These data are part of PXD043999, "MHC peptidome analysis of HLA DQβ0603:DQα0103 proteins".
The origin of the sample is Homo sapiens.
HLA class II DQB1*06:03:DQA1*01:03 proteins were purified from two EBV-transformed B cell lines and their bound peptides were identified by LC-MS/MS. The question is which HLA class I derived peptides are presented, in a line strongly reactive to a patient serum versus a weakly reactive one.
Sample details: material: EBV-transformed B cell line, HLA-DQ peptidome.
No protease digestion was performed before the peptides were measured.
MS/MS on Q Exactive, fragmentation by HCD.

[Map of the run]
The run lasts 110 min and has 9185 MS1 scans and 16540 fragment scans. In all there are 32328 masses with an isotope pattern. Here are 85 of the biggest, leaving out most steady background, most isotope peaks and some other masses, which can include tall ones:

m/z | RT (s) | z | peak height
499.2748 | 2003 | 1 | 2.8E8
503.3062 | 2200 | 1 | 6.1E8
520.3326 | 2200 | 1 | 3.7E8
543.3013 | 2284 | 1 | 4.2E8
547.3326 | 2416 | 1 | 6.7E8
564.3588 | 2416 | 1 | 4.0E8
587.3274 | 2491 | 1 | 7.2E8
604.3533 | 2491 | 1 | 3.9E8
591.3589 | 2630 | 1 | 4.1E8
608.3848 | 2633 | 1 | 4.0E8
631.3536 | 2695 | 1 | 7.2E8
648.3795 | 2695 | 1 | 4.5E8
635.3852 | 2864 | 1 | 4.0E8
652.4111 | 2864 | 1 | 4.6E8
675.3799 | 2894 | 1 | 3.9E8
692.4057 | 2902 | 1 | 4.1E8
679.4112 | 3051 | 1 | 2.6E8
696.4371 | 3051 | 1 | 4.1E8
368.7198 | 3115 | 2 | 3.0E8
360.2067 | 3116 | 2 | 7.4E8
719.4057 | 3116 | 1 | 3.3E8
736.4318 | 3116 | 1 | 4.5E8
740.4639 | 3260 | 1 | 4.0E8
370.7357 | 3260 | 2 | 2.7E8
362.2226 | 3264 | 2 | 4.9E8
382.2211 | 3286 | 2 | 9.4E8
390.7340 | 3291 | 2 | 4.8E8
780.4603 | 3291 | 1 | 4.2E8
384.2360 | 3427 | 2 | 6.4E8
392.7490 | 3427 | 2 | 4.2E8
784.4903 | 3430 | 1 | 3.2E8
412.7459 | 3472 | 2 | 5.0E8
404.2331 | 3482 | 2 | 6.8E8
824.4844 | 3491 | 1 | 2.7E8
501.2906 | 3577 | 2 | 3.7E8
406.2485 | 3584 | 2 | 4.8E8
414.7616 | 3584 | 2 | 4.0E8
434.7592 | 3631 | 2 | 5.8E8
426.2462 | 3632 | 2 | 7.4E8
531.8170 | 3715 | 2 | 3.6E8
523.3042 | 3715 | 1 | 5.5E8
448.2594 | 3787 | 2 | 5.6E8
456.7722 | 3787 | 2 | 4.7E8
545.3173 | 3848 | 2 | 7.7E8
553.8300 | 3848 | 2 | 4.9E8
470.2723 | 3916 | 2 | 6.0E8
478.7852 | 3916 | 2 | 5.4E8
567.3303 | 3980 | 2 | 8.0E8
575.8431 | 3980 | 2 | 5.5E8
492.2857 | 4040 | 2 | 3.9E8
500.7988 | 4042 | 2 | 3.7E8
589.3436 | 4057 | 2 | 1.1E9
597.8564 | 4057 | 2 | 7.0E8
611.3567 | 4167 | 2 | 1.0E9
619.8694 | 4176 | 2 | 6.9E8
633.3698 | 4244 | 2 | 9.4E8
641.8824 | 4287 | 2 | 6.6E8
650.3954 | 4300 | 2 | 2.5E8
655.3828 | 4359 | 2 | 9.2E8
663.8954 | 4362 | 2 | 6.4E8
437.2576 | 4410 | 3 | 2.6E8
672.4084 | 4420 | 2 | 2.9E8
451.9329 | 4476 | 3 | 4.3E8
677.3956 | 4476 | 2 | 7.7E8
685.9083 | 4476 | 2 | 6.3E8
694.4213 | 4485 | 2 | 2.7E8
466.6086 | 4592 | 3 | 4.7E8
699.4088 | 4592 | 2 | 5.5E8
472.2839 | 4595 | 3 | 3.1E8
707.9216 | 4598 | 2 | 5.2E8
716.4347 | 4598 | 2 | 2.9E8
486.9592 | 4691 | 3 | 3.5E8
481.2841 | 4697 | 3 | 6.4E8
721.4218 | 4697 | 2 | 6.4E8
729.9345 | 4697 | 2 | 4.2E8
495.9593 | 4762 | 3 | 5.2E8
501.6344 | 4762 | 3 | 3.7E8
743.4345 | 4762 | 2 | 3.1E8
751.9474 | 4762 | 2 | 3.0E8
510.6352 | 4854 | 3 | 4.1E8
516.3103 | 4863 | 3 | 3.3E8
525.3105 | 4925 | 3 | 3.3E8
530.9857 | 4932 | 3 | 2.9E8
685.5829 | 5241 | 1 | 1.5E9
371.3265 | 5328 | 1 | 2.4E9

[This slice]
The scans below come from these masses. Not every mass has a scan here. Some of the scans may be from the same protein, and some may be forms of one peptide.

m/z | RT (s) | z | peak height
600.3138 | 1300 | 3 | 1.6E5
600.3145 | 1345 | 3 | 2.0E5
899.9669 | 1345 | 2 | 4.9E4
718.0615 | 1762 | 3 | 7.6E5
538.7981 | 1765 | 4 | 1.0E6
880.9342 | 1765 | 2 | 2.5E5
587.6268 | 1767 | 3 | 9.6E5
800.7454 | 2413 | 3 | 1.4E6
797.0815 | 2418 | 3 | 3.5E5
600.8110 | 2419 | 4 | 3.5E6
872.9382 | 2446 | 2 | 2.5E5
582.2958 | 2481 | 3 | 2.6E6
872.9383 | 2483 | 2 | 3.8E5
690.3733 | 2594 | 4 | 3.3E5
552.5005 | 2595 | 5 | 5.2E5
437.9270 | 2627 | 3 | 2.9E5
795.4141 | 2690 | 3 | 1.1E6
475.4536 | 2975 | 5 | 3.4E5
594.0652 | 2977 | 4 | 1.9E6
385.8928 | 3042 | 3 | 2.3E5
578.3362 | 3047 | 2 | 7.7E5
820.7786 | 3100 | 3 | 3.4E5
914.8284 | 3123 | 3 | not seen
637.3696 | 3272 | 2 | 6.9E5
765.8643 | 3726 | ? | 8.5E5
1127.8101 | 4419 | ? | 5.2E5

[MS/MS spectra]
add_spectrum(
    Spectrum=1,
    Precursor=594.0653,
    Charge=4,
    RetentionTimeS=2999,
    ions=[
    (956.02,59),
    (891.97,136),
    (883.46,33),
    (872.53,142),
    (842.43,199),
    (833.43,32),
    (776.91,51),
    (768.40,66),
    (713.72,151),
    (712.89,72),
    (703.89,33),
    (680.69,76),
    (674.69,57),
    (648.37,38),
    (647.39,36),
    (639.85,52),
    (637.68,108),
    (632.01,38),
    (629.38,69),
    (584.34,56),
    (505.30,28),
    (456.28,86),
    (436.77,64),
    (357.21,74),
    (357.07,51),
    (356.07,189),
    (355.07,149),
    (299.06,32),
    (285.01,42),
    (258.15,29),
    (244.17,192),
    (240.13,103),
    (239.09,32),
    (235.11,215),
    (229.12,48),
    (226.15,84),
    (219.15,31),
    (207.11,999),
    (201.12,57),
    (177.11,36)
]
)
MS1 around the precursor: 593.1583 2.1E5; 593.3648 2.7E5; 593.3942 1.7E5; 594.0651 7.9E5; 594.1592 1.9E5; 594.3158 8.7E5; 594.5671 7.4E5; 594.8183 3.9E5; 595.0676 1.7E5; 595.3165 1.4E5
Possible sequences:
1. SFVEKVMQEQGTHPKFQKPK - very high, 99%
Protein: Myosin-9 (MYH9, P35579)
Peak annotations: internal VE-CO (201.12), a2 (207.11), y2-H2O (226.15), internal VE (229.12), b2 (235.11), internal EK-H2O (240.13), y2 (244.17), internal EK (258.15), internal VEK (357.21), y7(2+) (436.77), internal VEKV (456.28), y8(2+) (505.30), y10(2+) (584.34), internal PKFQK (629.38), y16(3+) (637.68), y11-NH3(2+) (639.85), y5 (647.39), y11(2+) (648.37), y17(3+) (680.69), y12-H2O(2+) (703.89), y12(2+) (712.89), y18(3+) (713.72), y13-NH3(2+) (768.40), y13(2+) (776.91), y14-H2O(2+) (833.43), y14(2+) (842.43), y7 (872.53), y15-NH3(2+) (883.46), y15(2+) (891.97), y16(2+) (956.02)

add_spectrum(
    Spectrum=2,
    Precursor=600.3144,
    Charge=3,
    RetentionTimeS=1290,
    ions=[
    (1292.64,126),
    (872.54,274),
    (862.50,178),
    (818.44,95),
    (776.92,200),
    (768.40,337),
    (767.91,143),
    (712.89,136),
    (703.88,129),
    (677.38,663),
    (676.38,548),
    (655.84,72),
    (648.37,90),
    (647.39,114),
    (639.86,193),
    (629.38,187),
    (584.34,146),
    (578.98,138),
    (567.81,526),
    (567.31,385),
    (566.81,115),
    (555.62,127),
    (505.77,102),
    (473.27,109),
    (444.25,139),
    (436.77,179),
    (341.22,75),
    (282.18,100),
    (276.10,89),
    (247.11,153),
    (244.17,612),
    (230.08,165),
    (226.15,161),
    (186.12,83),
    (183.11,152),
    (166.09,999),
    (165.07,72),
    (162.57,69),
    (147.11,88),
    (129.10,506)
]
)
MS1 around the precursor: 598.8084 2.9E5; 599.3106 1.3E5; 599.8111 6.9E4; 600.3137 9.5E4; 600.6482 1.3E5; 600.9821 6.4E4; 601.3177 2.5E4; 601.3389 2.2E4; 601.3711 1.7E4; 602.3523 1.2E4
Compared with scan 1, the neutral mass is about 574.31 Da lighter. Recurring here: scan 1's y2, y5, y7, y7(2+), y10(2+), y11(2+), y12(2+) and y13(2+).
Possible sequences:
1. VM[Oxidation]QEQGTHPKFQKPK - very high, 99%
Protein: Myosin-9 (MYH9, P35579)
Peak annotations: y1-H2O (129.10), y1 (147.11), b2-CH4SO (183.11), y2-H2O (226.15), y2 (244.17), b2 (247.11), y7(2+) (436.77), precursor-CH4SO(3+) (578.98), y10(2+) (584.34), internal PKFQK (629.38), y11-NH3(2+) (639.86), y5 (647.39), y11(2+) (648.37), y12-H2O(2+) (703.88), y12(2+) (712.89), y13-H2O(2+) (767.91), y13-NH3(2+) (768.40), y13(2+) (776.92), y7 (872.54)

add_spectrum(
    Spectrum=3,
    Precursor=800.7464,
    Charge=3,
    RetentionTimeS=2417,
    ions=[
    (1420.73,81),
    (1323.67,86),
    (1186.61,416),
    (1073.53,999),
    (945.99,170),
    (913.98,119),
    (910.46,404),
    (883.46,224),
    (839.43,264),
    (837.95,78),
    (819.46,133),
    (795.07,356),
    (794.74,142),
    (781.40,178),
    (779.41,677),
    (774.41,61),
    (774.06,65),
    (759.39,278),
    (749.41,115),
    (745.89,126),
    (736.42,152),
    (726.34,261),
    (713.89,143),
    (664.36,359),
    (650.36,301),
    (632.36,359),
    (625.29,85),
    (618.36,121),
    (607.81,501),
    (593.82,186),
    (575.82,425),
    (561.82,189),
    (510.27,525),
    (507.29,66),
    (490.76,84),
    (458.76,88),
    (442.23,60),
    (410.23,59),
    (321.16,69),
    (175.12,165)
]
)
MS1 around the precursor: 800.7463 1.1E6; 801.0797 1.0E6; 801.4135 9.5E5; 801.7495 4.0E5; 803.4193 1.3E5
Possible sequences:
1. GKKRHEM[Oxidation]PPHIYAITDTAYR - very high, 99%
Protein: Myosin-9 (MYH9, P35579)
Peak annotations: y1 (175.12), y2-NH3 (321.16), b7(2+) (442.23), b8(2+) (490.76), y4 (510.27), b10(2+) (607.81), y5 (625.29), b11(2+) (664.36), y6 (726.34), b6 (736.42), b12(2+) (745.89), y13(2+) (759.39), precursor-CH4SO(3+) (779.41), b13(2+) (781.40), precursor-H2O(3+) (794.74), precursor-NH3(3+) (795.07), b7-CH4SO (819.46), b14(2+) (837.95), y7 (839.43), b7 (883.46), y8 (910.46), b16(2+) (945.99), y9 (1073.53), y10 (1186.61), y11 (1323.67), y12 (1420.73)

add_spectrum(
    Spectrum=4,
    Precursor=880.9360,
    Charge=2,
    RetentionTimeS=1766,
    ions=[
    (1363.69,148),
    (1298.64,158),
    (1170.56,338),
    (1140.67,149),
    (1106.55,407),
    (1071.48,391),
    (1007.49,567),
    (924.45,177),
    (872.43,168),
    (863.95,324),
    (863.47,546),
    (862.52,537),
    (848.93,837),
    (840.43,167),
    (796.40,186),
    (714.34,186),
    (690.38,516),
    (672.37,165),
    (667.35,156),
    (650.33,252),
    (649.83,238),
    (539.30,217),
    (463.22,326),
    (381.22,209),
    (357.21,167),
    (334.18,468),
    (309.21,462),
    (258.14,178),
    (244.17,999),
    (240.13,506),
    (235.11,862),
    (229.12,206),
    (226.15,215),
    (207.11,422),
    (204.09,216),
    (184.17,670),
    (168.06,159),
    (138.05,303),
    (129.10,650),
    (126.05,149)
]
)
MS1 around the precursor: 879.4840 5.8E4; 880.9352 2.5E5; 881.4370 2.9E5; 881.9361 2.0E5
Relative to scan 1, the neutral mass is about 612.37 Da lighter. The peaks in common include scan 1's b2 and y2. Shifted by that mass, divided by the ion's charge: that scan's y16(2+) to 649.83 (y11(2+) here).
Possible sequences:
1. SFVEKVM[Oxidation]QEQGTHPK - very high, 99%
Protein: Myosin-9 (MYH9, P35579)
Peak annotations: y1-H2O (129.10), a2 (207.11), y2-H2O (226.15), internal VE (229.12), b2 (235.11), internal EK-H2O (240.13), y2 (244.17), internal EK (258.14), b3 (334.18), internal VEK (357.21), y3 (381.22), b4 (463.22), y5 (539.30), y11(2+) (649.83), y6-NH3 (650.33), y6 (667.35), b6-H2O (672.37), b6 (690.38), y12(2+) (714.34), y7 (796.40), precursor-CH4SO(2+) (848.93), precursor-NH3(2+) (872.43), y8 (924.45), y9-CH4SO (1007.49), y9 (1071.48), y10-CH4SO (1106.55), y10 (1170.56), y11 (1298.64), y12-CH4SO (1363.69)

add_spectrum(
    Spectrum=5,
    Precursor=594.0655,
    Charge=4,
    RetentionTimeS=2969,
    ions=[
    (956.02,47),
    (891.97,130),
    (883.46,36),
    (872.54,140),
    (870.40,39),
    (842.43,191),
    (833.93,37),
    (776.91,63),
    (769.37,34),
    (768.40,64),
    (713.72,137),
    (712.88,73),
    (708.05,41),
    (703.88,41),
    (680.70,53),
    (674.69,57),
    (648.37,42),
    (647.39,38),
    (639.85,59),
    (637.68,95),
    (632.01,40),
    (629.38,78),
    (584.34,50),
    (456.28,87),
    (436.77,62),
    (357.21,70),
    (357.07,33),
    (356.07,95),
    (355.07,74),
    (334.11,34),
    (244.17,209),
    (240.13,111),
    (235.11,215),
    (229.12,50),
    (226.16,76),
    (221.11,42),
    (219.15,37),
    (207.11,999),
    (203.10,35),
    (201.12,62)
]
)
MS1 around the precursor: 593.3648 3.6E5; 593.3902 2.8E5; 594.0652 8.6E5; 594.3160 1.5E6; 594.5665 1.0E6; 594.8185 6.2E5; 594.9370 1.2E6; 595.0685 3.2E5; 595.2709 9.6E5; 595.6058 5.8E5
Same precursor as scan 1. Shared peaks include scan 1's y12(2+), y13(2+), y14(2+), y15(2+), y16(2+), y16(3+), y17(3+) and y18(3+).
Possible sequences:
1. SFVEKVMQEQGTHPKFQKPK - very high, 99%
Protein: Myosin-9 (MYH9, P35579)
Peak annotations: internal VE-CO (201.12), a2 (207.11), y2-H2O (226.16), internal VE (229.12), b2 (235.11), y2 (244.17), internal VEK (357.21), y7(2+) (436.77), internal VEKV (456.28), y10(2+) (584.34), internal PKFQK (629.38), y16(3+) (637.68), y11-NH3(2+) (639.85), y5 (647.39), y11(2+) (648.37), y17(3+) (680.70), y12-H2O(2+) (703.88), y12(2+) (712.88), y18(3+) (713.72), y13-NH3(2+) (768.40), y13(2+) (776.91), y14-NH3(2+) (833.93), y14(2+) (842.43), y7 (872.54), y15-NH3(2+) (883.46), y15(2+) (891.97), y16(2+) (956.02)

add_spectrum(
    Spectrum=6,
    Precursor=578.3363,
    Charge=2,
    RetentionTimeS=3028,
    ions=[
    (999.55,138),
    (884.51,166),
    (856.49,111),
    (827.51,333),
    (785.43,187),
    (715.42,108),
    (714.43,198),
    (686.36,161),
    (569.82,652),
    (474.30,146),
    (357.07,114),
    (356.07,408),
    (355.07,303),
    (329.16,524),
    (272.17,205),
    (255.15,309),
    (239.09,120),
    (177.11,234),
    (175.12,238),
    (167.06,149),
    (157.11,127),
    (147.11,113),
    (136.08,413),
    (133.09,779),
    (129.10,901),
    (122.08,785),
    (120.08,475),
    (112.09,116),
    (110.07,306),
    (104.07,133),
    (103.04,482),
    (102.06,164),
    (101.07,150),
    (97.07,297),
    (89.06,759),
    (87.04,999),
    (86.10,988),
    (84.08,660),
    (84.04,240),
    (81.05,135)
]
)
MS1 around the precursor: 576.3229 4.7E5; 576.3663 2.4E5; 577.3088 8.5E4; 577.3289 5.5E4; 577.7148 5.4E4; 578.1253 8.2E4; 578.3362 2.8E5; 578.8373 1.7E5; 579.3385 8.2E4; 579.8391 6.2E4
Possible sequences:
1. RGDLPFVVPR - very high, 98%
Protein: Myosin-9 (MYH9, P35579)
Peak annotations: Imm-L/I (86.10), Imm-R-NH3 (112.09), Imm-F (120.08), y1-H2O (157.11), y1 (175.12), y2-NH3 (255.15), y2 (272.17), b3 (329.16), precursor-NH3(2+) (569.82), b6 (686.36), y6 (714.43), b7 (785.43), y7 (827.51), b8 (884.51)

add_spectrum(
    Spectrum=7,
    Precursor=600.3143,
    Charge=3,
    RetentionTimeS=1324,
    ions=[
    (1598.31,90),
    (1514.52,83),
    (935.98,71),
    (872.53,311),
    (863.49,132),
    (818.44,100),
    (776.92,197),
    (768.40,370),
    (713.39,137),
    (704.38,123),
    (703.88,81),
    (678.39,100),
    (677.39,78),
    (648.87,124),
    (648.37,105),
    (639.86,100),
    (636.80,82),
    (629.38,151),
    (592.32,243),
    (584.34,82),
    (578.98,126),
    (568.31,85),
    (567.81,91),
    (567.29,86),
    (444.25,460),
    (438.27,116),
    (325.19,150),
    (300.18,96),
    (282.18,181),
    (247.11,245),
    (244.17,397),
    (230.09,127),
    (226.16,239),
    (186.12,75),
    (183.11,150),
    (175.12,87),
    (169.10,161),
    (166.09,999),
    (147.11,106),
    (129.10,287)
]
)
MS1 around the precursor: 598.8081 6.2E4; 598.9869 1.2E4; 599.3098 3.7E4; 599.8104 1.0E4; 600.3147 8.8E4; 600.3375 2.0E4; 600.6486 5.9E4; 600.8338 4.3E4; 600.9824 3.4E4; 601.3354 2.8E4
Same precursor as scan 2. Recurring here: that scan's b2, y1, y2, y7, y10(2+), y11(2+) and y13(2+).
Possible sequences:
1. VM[Oxidation]QEQGTHPKFQKPK - high, 90%
Protein: Myosin-9 (MYH9, P35579)
Peak annotations: y1-H2O (129.10), y1 (147.11), b2-CH4SO (183.11), y2-H2O (226.16), y2 (244.17), b2 (247.11), y14(3+) (567.29), precursor-CH4SO(3+) (578.98), y10(2+) (584.34), internal PKFQK (629.38), y11-NH3(2+) (639.86), y11(2+) (648.37), y11(2+) 13C (648.87), y12-H2O(2+) (703.88), y12-NH3(2+) (704.38), y13-NH3(2+) (768.40), y13(2+) (776.92), y7 (872.53)

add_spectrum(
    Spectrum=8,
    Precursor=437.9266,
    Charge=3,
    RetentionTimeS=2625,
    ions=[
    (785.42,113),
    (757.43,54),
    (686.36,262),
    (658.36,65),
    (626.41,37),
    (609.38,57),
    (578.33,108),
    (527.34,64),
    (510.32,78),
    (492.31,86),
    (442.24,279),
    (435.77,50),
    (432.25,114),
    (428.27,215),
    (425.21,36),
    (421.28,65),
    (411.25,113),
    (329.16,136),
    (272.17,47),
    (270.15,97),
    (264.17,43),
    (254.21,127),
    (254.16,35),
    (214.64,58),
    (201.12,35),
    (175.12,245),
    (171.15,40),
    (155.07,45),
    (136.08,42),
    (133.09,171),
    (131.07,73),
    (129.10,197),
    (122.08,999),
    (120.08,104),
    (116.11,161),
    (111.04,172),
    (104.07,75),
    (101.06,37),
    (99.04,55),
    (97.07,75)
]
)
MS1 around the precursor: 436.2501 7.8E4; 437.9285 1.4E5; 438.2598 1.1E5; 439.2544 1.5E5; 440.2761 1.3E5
Against scan 6, the neutral mass is about 156.10 Da heavier. Recurring here: scan 6's b3, b6, b7 and y1. Shifted by that mass: that scan's y2 to 428.27 (y3 here).
Possible sequences:
1. RGDLPFVVPRR - very high, 99%
Protein: Myosin-9 (MYH9, P35579)
Peak annotations: Imm-F (120.08), y1 (175.12), y3(2+) (214.64), internal PR (254.16), y4(2+) (264.17), b5(2+) (270.15), b3 (329.16), y3-NH3 (411.25), b4-NH3 (425.21), y3 (428.27), precursor-NH3(3+) (432.25), y7(2+) (435.77), b4 (442.24), y8(2+) (492.31), y4-NH3 (510.32), y4 (527.34), y10(2+) (578.33), y5-NH3 (609.38), y5 (626.41), b6 (686.36), b7 (785.42)

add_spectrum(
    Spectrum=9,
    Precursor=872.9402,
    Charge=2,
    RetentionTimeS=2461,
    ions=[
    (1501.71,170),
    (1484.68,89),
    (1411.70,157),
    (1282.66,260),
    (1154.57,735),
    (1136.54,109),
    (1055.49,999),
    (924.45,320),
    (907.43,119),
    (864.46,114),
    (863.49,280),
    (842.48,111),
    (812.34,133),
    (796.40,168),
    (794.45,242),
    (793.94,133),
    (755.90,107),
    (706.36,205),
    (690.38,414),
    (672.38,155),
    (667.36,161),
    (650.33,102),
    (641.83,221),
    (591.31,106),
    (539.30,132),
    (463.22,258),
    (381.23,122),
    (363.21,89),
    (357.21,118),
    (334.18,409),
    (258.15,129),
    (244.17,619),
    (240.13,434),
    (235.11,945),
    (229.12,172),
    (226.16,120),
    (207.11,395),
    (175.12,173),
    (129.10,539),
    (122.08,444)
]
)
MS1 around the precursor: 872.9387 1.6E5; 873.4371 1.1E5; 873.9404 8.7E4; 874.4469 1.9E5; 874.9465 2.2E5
Against scan 4, this peptide measures about 15.99 Da lighter. Recurring here: that scan's b4, b6, y2, y3, y5, y6, y7 and y8. Moved by the same mass, divided by the ion's charge: scan 4's y9 to 1055.49, y10 to 1154.57, y11 to 1282.66, y11(2+) to 641.83, y12(2+) to 706.36.
Possible sequences:
1. SFVEKVMQEQGTHPK - very high, 99%
Protein: Myosin-9 (MYH9, P35579)
Peak annotations: y1-H2O (129.10), a2 (207.11), y2-H2O (226.16), internal VE (229.12), b2 (235.11), internal EK-H2O (240.13), y2 (244.17), internal EK (258.15), b3 (334.18), internal VEK (357.21), y3-H2O (363.21), y3 (381.23), b4 (463.22), y5 (539.30), b5 (591.31), y11(2+) (641.83), y6-NH3 (650.33), y6 (667.36), b6-H2O (672.38), b6 (690.38), y12(2+) (706.36), y13(2+) (755.90), y7 (796.40), y8-NH3 (907.43), y8 (924.45), y9 (1055.49), y10-H2O (1136.54), y10 (1154.57), y11 (1282.66), y12 (1411.70), b13-NH3 (1484.68), b13 (1501.71)

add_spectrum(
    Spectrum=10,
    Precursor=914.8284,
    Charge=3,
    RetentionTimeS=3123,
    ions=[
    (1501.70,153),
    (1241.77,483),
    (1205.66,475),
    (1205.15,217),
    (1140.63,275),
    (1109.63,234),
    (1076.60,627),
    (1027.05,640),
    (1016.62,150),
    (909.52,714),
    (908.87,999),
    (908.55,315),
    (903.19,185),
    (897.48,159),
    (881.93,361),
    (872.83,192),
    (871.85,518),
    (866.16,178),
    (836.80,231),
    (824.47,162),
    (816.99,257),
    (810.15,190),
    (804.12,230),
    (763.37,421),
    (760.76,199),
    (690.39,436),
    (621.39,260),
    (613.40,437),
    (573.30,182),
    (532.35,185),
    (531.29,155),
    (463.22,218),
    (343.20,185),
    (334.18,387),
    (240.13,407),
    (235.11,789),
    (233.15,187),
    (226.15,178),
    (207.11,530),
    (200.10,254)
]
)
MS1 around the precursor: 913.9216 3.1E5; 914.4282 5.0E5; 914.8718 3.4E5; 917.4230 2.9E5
Against scan 5, the neutral mass is about 369.23 Da heavier. Shared peaks include scan 5's b2. Moved by the same mass, divided by the ion's charge: scan 5's y2 to 613.40 (y5 here), y5 to 1016.62 (y8 here), y7 to 1241.77 (y10 here), y7(2+) to 621.39 (y10(2+) here), y14(2+) to 1027.05 (y17(2+) here).
Possible sequences:
1. SFVEKVMQEQGTHPKFQKPKQLK - high, 90%
Protein: Myosin-9 (MYH9, P35579)
Peak annotations: a2 (207.11), internal PK (226.15), b2 (235.11), b3 (334.18), b4 (463.22), b5-H2O (573.30), y5 (613.40), y10(2+) (621.39), b6 (690.39), y14-NH3(2+) (824.47), y21(3+) (836.80), y8 (1016.62), y17(2+) (1027.05), y18(2+) (1076.60), y19(2+) (1140.63), y20(2+) (1205.15), y20(2+) 13C (1205.66), y10 (1241.77), b13 (1501.70)

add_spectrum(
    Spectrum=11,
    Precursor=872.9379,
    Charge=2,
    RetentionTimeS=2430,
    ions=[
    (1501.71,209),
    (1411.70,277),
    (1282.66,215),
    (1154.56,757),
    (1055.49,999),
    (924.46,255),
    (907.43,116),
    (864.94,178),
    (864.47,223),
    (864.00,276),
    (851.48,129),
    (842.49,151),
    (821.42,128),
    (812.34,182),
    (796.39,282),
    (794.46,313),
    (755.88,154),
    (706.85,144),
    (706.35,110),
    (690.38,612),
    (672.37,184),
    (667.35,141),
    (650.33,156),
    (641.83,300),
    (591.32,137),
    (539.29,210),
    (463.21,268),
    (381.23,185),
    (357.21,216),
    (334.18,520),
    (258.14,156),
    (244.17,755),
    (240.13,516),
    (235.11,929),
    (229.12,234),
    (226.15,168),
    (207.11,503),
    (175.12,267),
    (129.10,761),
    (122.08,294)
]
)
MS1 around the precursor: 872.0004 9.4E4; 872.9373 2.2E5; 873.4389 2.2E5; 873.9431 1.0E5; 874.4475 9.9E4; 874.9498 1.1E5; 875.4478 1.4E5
Same precursor as scan 9. The peaks in common include that scan's y8, y9, y10, y11, y11(2+), y12, y12(2+) and y13(2+).
Possible sequences:
1. SFVEKVMQEQGTHPK - very high, 99%
Protein: Myosin-9 (MYH9, P35579)
Peak annotations: y1-H2O (129.10), a2 (207.11), y2-H2O (226.15), internal VE (229.12), b2 (235.11), internal EK-H2O (240.13), y2 (244.17), internal EK (258.14), b3 (334.18), internal VEK (357.21), y3 (381.23), b4 (463.21), y5 (539.29), b5 (591.32), y11(2+) (641.83), y6-NH3 (650.33), y6 (667.35), b6-H2O (672.37), b6 (690.38), y12(2+) (706.35), y12(2+) 13C (706.85), y13(2+) (755.88), y7 (796.39), b7 (821.42), y8-NH3 (907.43), y8 (924.46), y9 (1055.49), y10 (1154.56), y11 (1282.66), y12 (1411.70), b13 (1501.71)

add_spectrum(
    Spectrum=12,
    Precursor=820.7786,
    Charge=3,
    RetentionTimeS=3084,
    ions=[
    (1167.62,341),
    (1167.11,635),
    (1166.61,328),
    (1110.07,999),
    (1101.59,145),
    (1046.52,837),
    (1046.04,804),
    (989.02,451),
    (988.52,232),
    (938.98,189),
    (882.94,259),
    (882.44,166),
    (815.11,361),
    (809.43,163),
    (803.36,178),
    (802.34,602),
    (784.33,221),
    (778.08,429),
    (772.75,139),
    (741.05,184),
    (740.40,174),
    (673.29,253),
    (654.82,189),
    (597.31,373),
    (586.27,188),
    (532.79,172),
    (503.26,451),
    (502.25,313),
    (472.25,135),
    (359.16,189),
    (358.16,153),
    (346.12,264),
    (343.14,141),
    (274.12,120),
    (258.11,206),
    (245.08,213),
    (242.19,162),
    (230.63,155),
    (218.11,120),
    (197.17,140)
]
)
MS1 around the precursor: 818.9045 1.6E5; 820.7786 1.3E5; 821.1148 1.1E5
Possible sequences:
1. KLKDVLLQVDDERRNAEQYK - high, 90%
Protein: Myosin-9 (MYH9, P35579)
Peak annotations: b2 (242.19), y8(2+) (532.79), y9(2+) (597.31), y10(2+) (654.82), y19(3+) (778.08), precursor-NH3(3+) (815.11), y14(2+) (882.44), y14(2+) 13C (882.94), y15(2+) (938.98), y16(2+) (988.52), y16(2+) 13C (989.02), y17(2+) (1046.04), y18(2+) (1110.07), y19(2+) (1166.61), y19(2+) 13C (1167.11)

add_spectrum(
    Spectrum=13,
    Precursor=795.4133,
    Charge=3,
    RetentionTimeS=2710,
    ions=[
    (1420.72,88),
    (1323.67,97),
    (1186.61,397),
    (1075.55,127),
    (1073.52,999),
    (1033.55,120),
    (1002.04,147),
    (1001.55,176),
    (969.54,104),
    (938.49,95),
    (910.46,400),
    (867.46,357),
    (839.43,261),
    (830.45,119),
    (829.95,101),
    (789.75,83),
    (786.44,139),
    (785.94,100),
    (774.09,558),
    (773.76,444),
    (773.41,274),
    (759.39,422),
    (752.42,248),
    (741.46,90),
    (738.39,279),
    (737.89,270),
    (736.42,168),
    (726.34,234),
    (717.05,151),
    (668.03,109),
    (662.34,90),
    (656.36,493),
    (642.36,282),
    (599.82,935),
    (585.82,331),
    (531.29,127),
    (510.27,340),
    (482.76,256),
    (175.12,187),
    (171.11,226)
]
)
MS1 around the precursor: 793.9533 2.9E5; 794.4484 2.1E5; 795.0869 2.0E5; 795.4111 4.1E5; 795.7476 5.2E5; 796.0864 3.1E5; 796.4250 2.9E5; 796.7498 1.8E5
Against scan 3, this peptide measures about 16.00 Da lighter. The peaks in common include that scan's y6, y7, y8, y9, y10, y11, y12 and y13(2+). Shifted by that mass, divided by the ion's charge: that scan's b7 to 867.46, b8(2+) to 482.76, b10(2+) to 599.82, b11(2+) to 656.36, b12(2+) to 737.89.
Possible sequences:
1. GKKRHEMPPHIYAITDTAYR - very high, 99%
Protein: Myosin-9 (MYH9, P35579)
Peak annotations: y1 (175.12), b8(2+) (482.76), y4 (510.27), b9(2+) (531.29), b10(2+) (599.82), b11(2+) (656.36), y11(2+) (662.34), y6 (726.34), b6 (736.42), b12(2+) (737.89), b12(2+) 13C (738.39), y13(2+) (759.39), b13(2+) (773.41), b14(2+) (829.95), b14(2+) 13C (830.45), y7 (839.43), b7 (867.46), y8 (910.46), y9 (1073.52), y10 (1186.61), y11 (1323.67), y12 (1420.72)

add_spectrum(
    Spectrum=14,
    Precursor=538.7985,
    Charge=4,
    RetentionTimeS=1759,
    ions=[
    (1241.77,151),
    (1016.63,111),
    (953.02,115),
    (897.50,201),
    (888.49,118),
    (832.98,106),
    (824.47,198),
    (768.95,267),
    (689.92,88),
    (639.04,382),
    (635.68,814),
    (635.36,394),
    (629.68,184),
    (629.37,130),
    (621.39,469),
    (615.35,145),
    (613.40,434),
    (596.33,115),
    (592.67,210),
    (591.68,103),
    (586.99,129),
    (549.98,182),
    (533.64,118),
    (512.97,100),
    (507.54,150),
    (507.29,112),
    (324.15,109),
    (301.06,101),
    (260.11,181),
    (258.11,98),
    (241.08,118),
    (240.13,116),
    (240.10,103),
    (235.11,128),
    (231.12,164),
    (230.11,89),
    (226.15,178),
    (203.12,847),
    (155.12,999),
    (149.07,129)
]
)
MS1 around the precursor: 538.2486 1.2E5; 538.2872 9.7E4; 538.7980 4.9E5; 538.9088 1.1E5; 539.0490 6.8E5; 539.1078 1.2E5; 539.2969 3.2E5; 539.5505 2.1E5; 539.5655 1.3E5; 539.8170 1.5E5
Against scan 10, the neutral mass is about 590.30 Da lighter. Recurring here: that scan's y5, y8, y10 and y10(2+).
Possible sequences:
1. VMQEQGTHPKFQKPKQLK - high, 90%
Protein: Myosin-9 (MYH9, P35579)
Peak annotations: a2 (203.12), b2 (231.12), y13(3+) (512.97), y5 (613.40), y10(2+) (621.39), y11(2+) (689.92), y13(2+) (768.95), y14-NH3(2+) (824.47), y14(2+) (832.98), y15-H2O(2+) (888.49), y15(2+) (897.50), y16-NH3(2+) (953.02), y8 (1016.63), y10 (1241.77)

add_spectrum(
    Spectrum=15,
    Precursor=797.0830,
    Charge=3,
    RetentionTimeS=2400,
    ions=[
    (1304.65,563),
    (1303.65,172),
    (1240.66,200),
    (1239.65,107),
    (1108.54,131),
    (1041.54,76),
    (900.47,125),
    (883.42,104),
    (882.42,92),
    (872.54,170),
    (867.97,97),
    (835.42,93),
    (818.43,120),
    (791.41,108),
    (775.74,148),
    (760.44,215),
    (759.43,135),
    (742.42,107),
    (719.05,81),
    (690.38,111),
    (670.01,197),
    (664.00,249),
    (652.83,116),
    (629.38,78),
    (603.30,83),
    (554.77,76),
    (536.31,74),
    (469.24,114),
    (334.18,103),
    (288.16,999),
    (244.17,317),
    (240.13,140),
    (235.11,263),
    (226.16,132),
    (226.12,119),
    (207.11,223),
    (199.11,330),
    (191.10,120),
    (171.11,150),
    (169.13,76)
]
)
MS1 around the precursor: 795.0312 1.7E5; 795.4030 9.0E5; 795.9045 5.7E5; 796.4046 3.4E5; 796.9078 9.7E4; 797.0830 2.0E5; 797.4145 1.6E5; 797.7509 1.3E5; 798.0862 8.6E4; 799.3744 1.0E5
Relative to scan 5, the neutral mass is about 15.99 Da heavier. Recurring here: scan 5's b2, y2 and y7. Moved by the same mass, divided by the ion's charge: scan 5's y18(3+) to 719.05.
Possible sequences:
1. SFVEKVM[Oxidation]QEQGTHPKFQKPK - high, 90%
Protein: Myosin-9 (MYH9, P35579)
Peak annotations: a2 (207.11), y2-H2O (226.16), b2 (235.11), y2 (244.17), b3 (334.18), b6 (690.38), y18(3+) (719.05), precursor-NH3(3+) (791.41), y7 (872.54)

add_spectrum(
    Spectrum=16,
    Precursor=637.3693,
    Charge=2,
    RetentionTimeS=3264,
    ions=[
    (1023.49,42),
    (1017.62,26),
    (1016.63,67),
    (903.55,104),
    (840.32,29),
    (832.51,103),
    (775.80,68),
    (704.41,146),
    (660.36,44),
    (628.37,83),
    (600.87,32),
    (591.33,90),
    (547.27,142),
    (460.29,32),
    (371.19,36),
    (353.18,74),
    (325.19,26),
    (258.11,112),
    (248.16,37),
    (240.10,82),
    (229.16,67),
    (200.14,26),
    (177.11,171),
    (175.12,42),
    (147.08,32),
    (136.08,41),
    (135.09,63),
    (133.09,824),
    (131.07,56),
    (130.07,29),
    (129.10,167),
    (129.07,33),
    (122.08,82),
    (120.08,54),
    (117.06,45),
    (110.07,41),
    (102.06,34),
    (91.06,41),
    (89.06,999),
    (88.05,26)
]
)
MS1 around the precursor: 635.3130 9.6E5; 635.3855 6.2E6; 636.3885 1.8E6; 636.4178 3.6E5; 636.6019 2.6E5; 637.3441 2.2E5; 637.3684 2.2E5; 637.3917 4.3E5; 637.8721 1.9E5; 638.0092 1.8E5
Possible sequences:
1. EQLAKLMATLR - very high, 99%
Protein: Myosin-9 (MYH9, P35579)
Peak annotations: a1 (102.06), y1 (175.12), b2-H2O (240.10), b2 (258.11), b3-H2O (353.18), b3 (371.19), y4 (460.29), y5 (591.33), precursor-H2O(2+) (628.37), y6 (704.41), y7 (832.51), y8 (903.55), y9 (1016.63)

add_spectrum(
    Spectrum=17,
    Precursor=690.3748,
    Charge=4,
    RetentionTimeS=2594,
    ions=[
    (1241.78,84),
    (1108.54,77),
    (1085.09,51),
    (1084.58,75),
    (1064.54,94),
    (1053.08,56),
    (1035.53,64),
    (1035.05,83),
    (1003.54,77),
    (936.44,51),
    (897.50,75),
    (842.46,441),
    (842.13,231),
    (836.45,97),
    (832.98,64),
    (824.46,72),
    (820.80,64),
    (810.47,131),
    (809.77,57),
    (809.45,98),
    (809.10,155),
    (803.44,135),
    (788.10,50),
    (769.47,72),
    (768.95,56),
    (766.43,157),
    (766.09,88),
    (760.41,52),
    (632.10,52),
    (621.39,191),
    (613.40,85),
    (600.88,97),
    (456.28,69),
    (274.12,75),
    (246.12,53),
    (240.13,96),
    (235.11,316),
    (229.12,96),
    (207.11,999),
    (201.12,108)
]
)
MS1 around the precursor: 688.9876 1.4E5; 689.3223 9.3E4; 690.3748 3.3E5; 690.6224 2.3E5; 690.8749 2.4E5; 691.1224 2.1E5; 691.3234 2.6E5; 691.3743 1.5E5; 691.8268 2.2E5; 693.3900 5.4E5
Against scan 10, this peptide measures about 16.01 Da heavier. The peaks in common include that scan's b2, y5, y10 and y10(2+). Shifted by that mass, divided by the ion's charge: that scan's y17(2+) to 1035.05, y18(2+) to 1084.58, y21(3+) to 842.13.
Possible sequences:
1. SFVEKVM[Oxidation]QEQGTHPKFQKPKQLK - high, 90%
Protein: Myosin-9 (MYH9, P35579)
Peak annotations: internal VE-CO (201.12), a2 (207.11), internal VE (229.12), b2 (235.11), internal VEKV (456.28), y5 (613.40), y10(2+) (621.39), y19(3+) (766.09), y19(3+) 13C (766.43), y13(2+) (768.95), y20(3+) (809.10), y14-NH3(2+) (824.46), y14(2+) (832.98), y21(3+) (842.13), y21(3+) 13C (842.46), y15(2+) (897.50), b16-H2O(2+) (936.44), y17(2+) (1035.05), b18-H2O(2+) (1064.54), y18(2+) (1084.58), y10 (1241.78)

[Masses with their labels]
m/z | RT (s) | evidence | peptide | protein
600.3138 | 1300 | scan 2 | VM[Oxidation]QEQGTHPKFQKPK | MYH9
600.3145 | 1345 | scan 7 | VM[Oxidation]QEQGTHPKFQKPK | MYH9
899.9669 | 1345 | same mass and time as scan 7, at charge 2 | VM[Oxidation]QEQGTHPKFQKPK | MYH9
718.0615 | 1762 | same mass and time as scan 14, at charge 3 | VMQEQGTHPKFQKPKQLK | MYH9
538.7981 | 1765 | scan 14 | VMQEQGTHPKFQKPKQLK | MYH9
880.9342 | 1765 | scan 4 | SFVEKVM[Oxidation]QEQGTHPK | MYH9
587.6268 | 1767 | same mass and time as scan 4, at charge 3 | SFVEKVM[Oxidation]QEQGTHPK | MYH9
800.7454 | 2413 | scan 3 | GKKRHEM[Oxidation]PPHIYAITDTAYR | MYH9
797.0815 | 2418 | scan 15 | SFVEKVM[Oxidation]QEQGTHPKFQKPK | MYH9
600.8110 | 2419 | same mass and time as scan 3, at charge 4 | GKKRHEM[Oxidation]PPHIYAITDTAYR | MYH9
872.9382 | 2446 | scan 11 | SFVEKVMQEQGTHPK | MYH9
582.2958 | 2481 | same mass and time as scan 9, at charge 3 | SFVEKVMQEQGTHPK | MYH9
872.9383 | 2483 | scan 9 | SFVEKVMQEQGTHPK | MYH9
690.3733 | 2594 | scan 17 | SFVEKVM[Oxidation]QEQGTHPKFQKPKQLK | MYH9
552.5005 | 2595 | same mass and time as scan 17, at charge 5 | SFVEKVM[Oxidation]QEQGTHPKFQKPKQLK | MYH9
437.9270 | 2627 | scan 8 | RGDLPFVVPRR | MYH9
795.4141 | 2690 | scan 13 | GKKRHEMPPHIYAITDTAYR | MYH9
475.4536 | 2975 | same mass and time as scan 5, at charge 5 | SFVEKVMQEQGTHPKFQKPK | MYH9
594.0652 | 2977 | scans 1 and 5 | SFVEKVMQEQGTHPKFQKPK | MYH9
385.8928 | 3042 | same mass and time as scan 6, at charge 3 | RGDLPFVVPR | MYH9
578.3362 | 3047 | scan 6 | RGDLPFVVPR | MYH9
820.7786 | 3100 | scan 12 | KLKDVLLQVDDERRNAEQYK | MYH9
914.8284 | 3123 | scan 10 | SFVEKVMQEQGTHPKFQKPKQLK | MYH9
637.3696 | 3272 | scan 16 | EQLAKLMATLR | MYH9
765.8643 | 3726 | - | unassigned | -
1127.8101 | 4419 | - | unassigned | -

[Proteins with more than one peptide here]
- Scans 1, 2, 3, 4, 5, 6, 7, 8, 9, 10, 11, 12, 13, 14, 15, 16 and 17: 10 peptides of Myosin-9 (MYH9, P35579). These scans cover residues 140-159, 541-563, 652-662, 1843-1862 and 1923-1933 of its 1960 residues.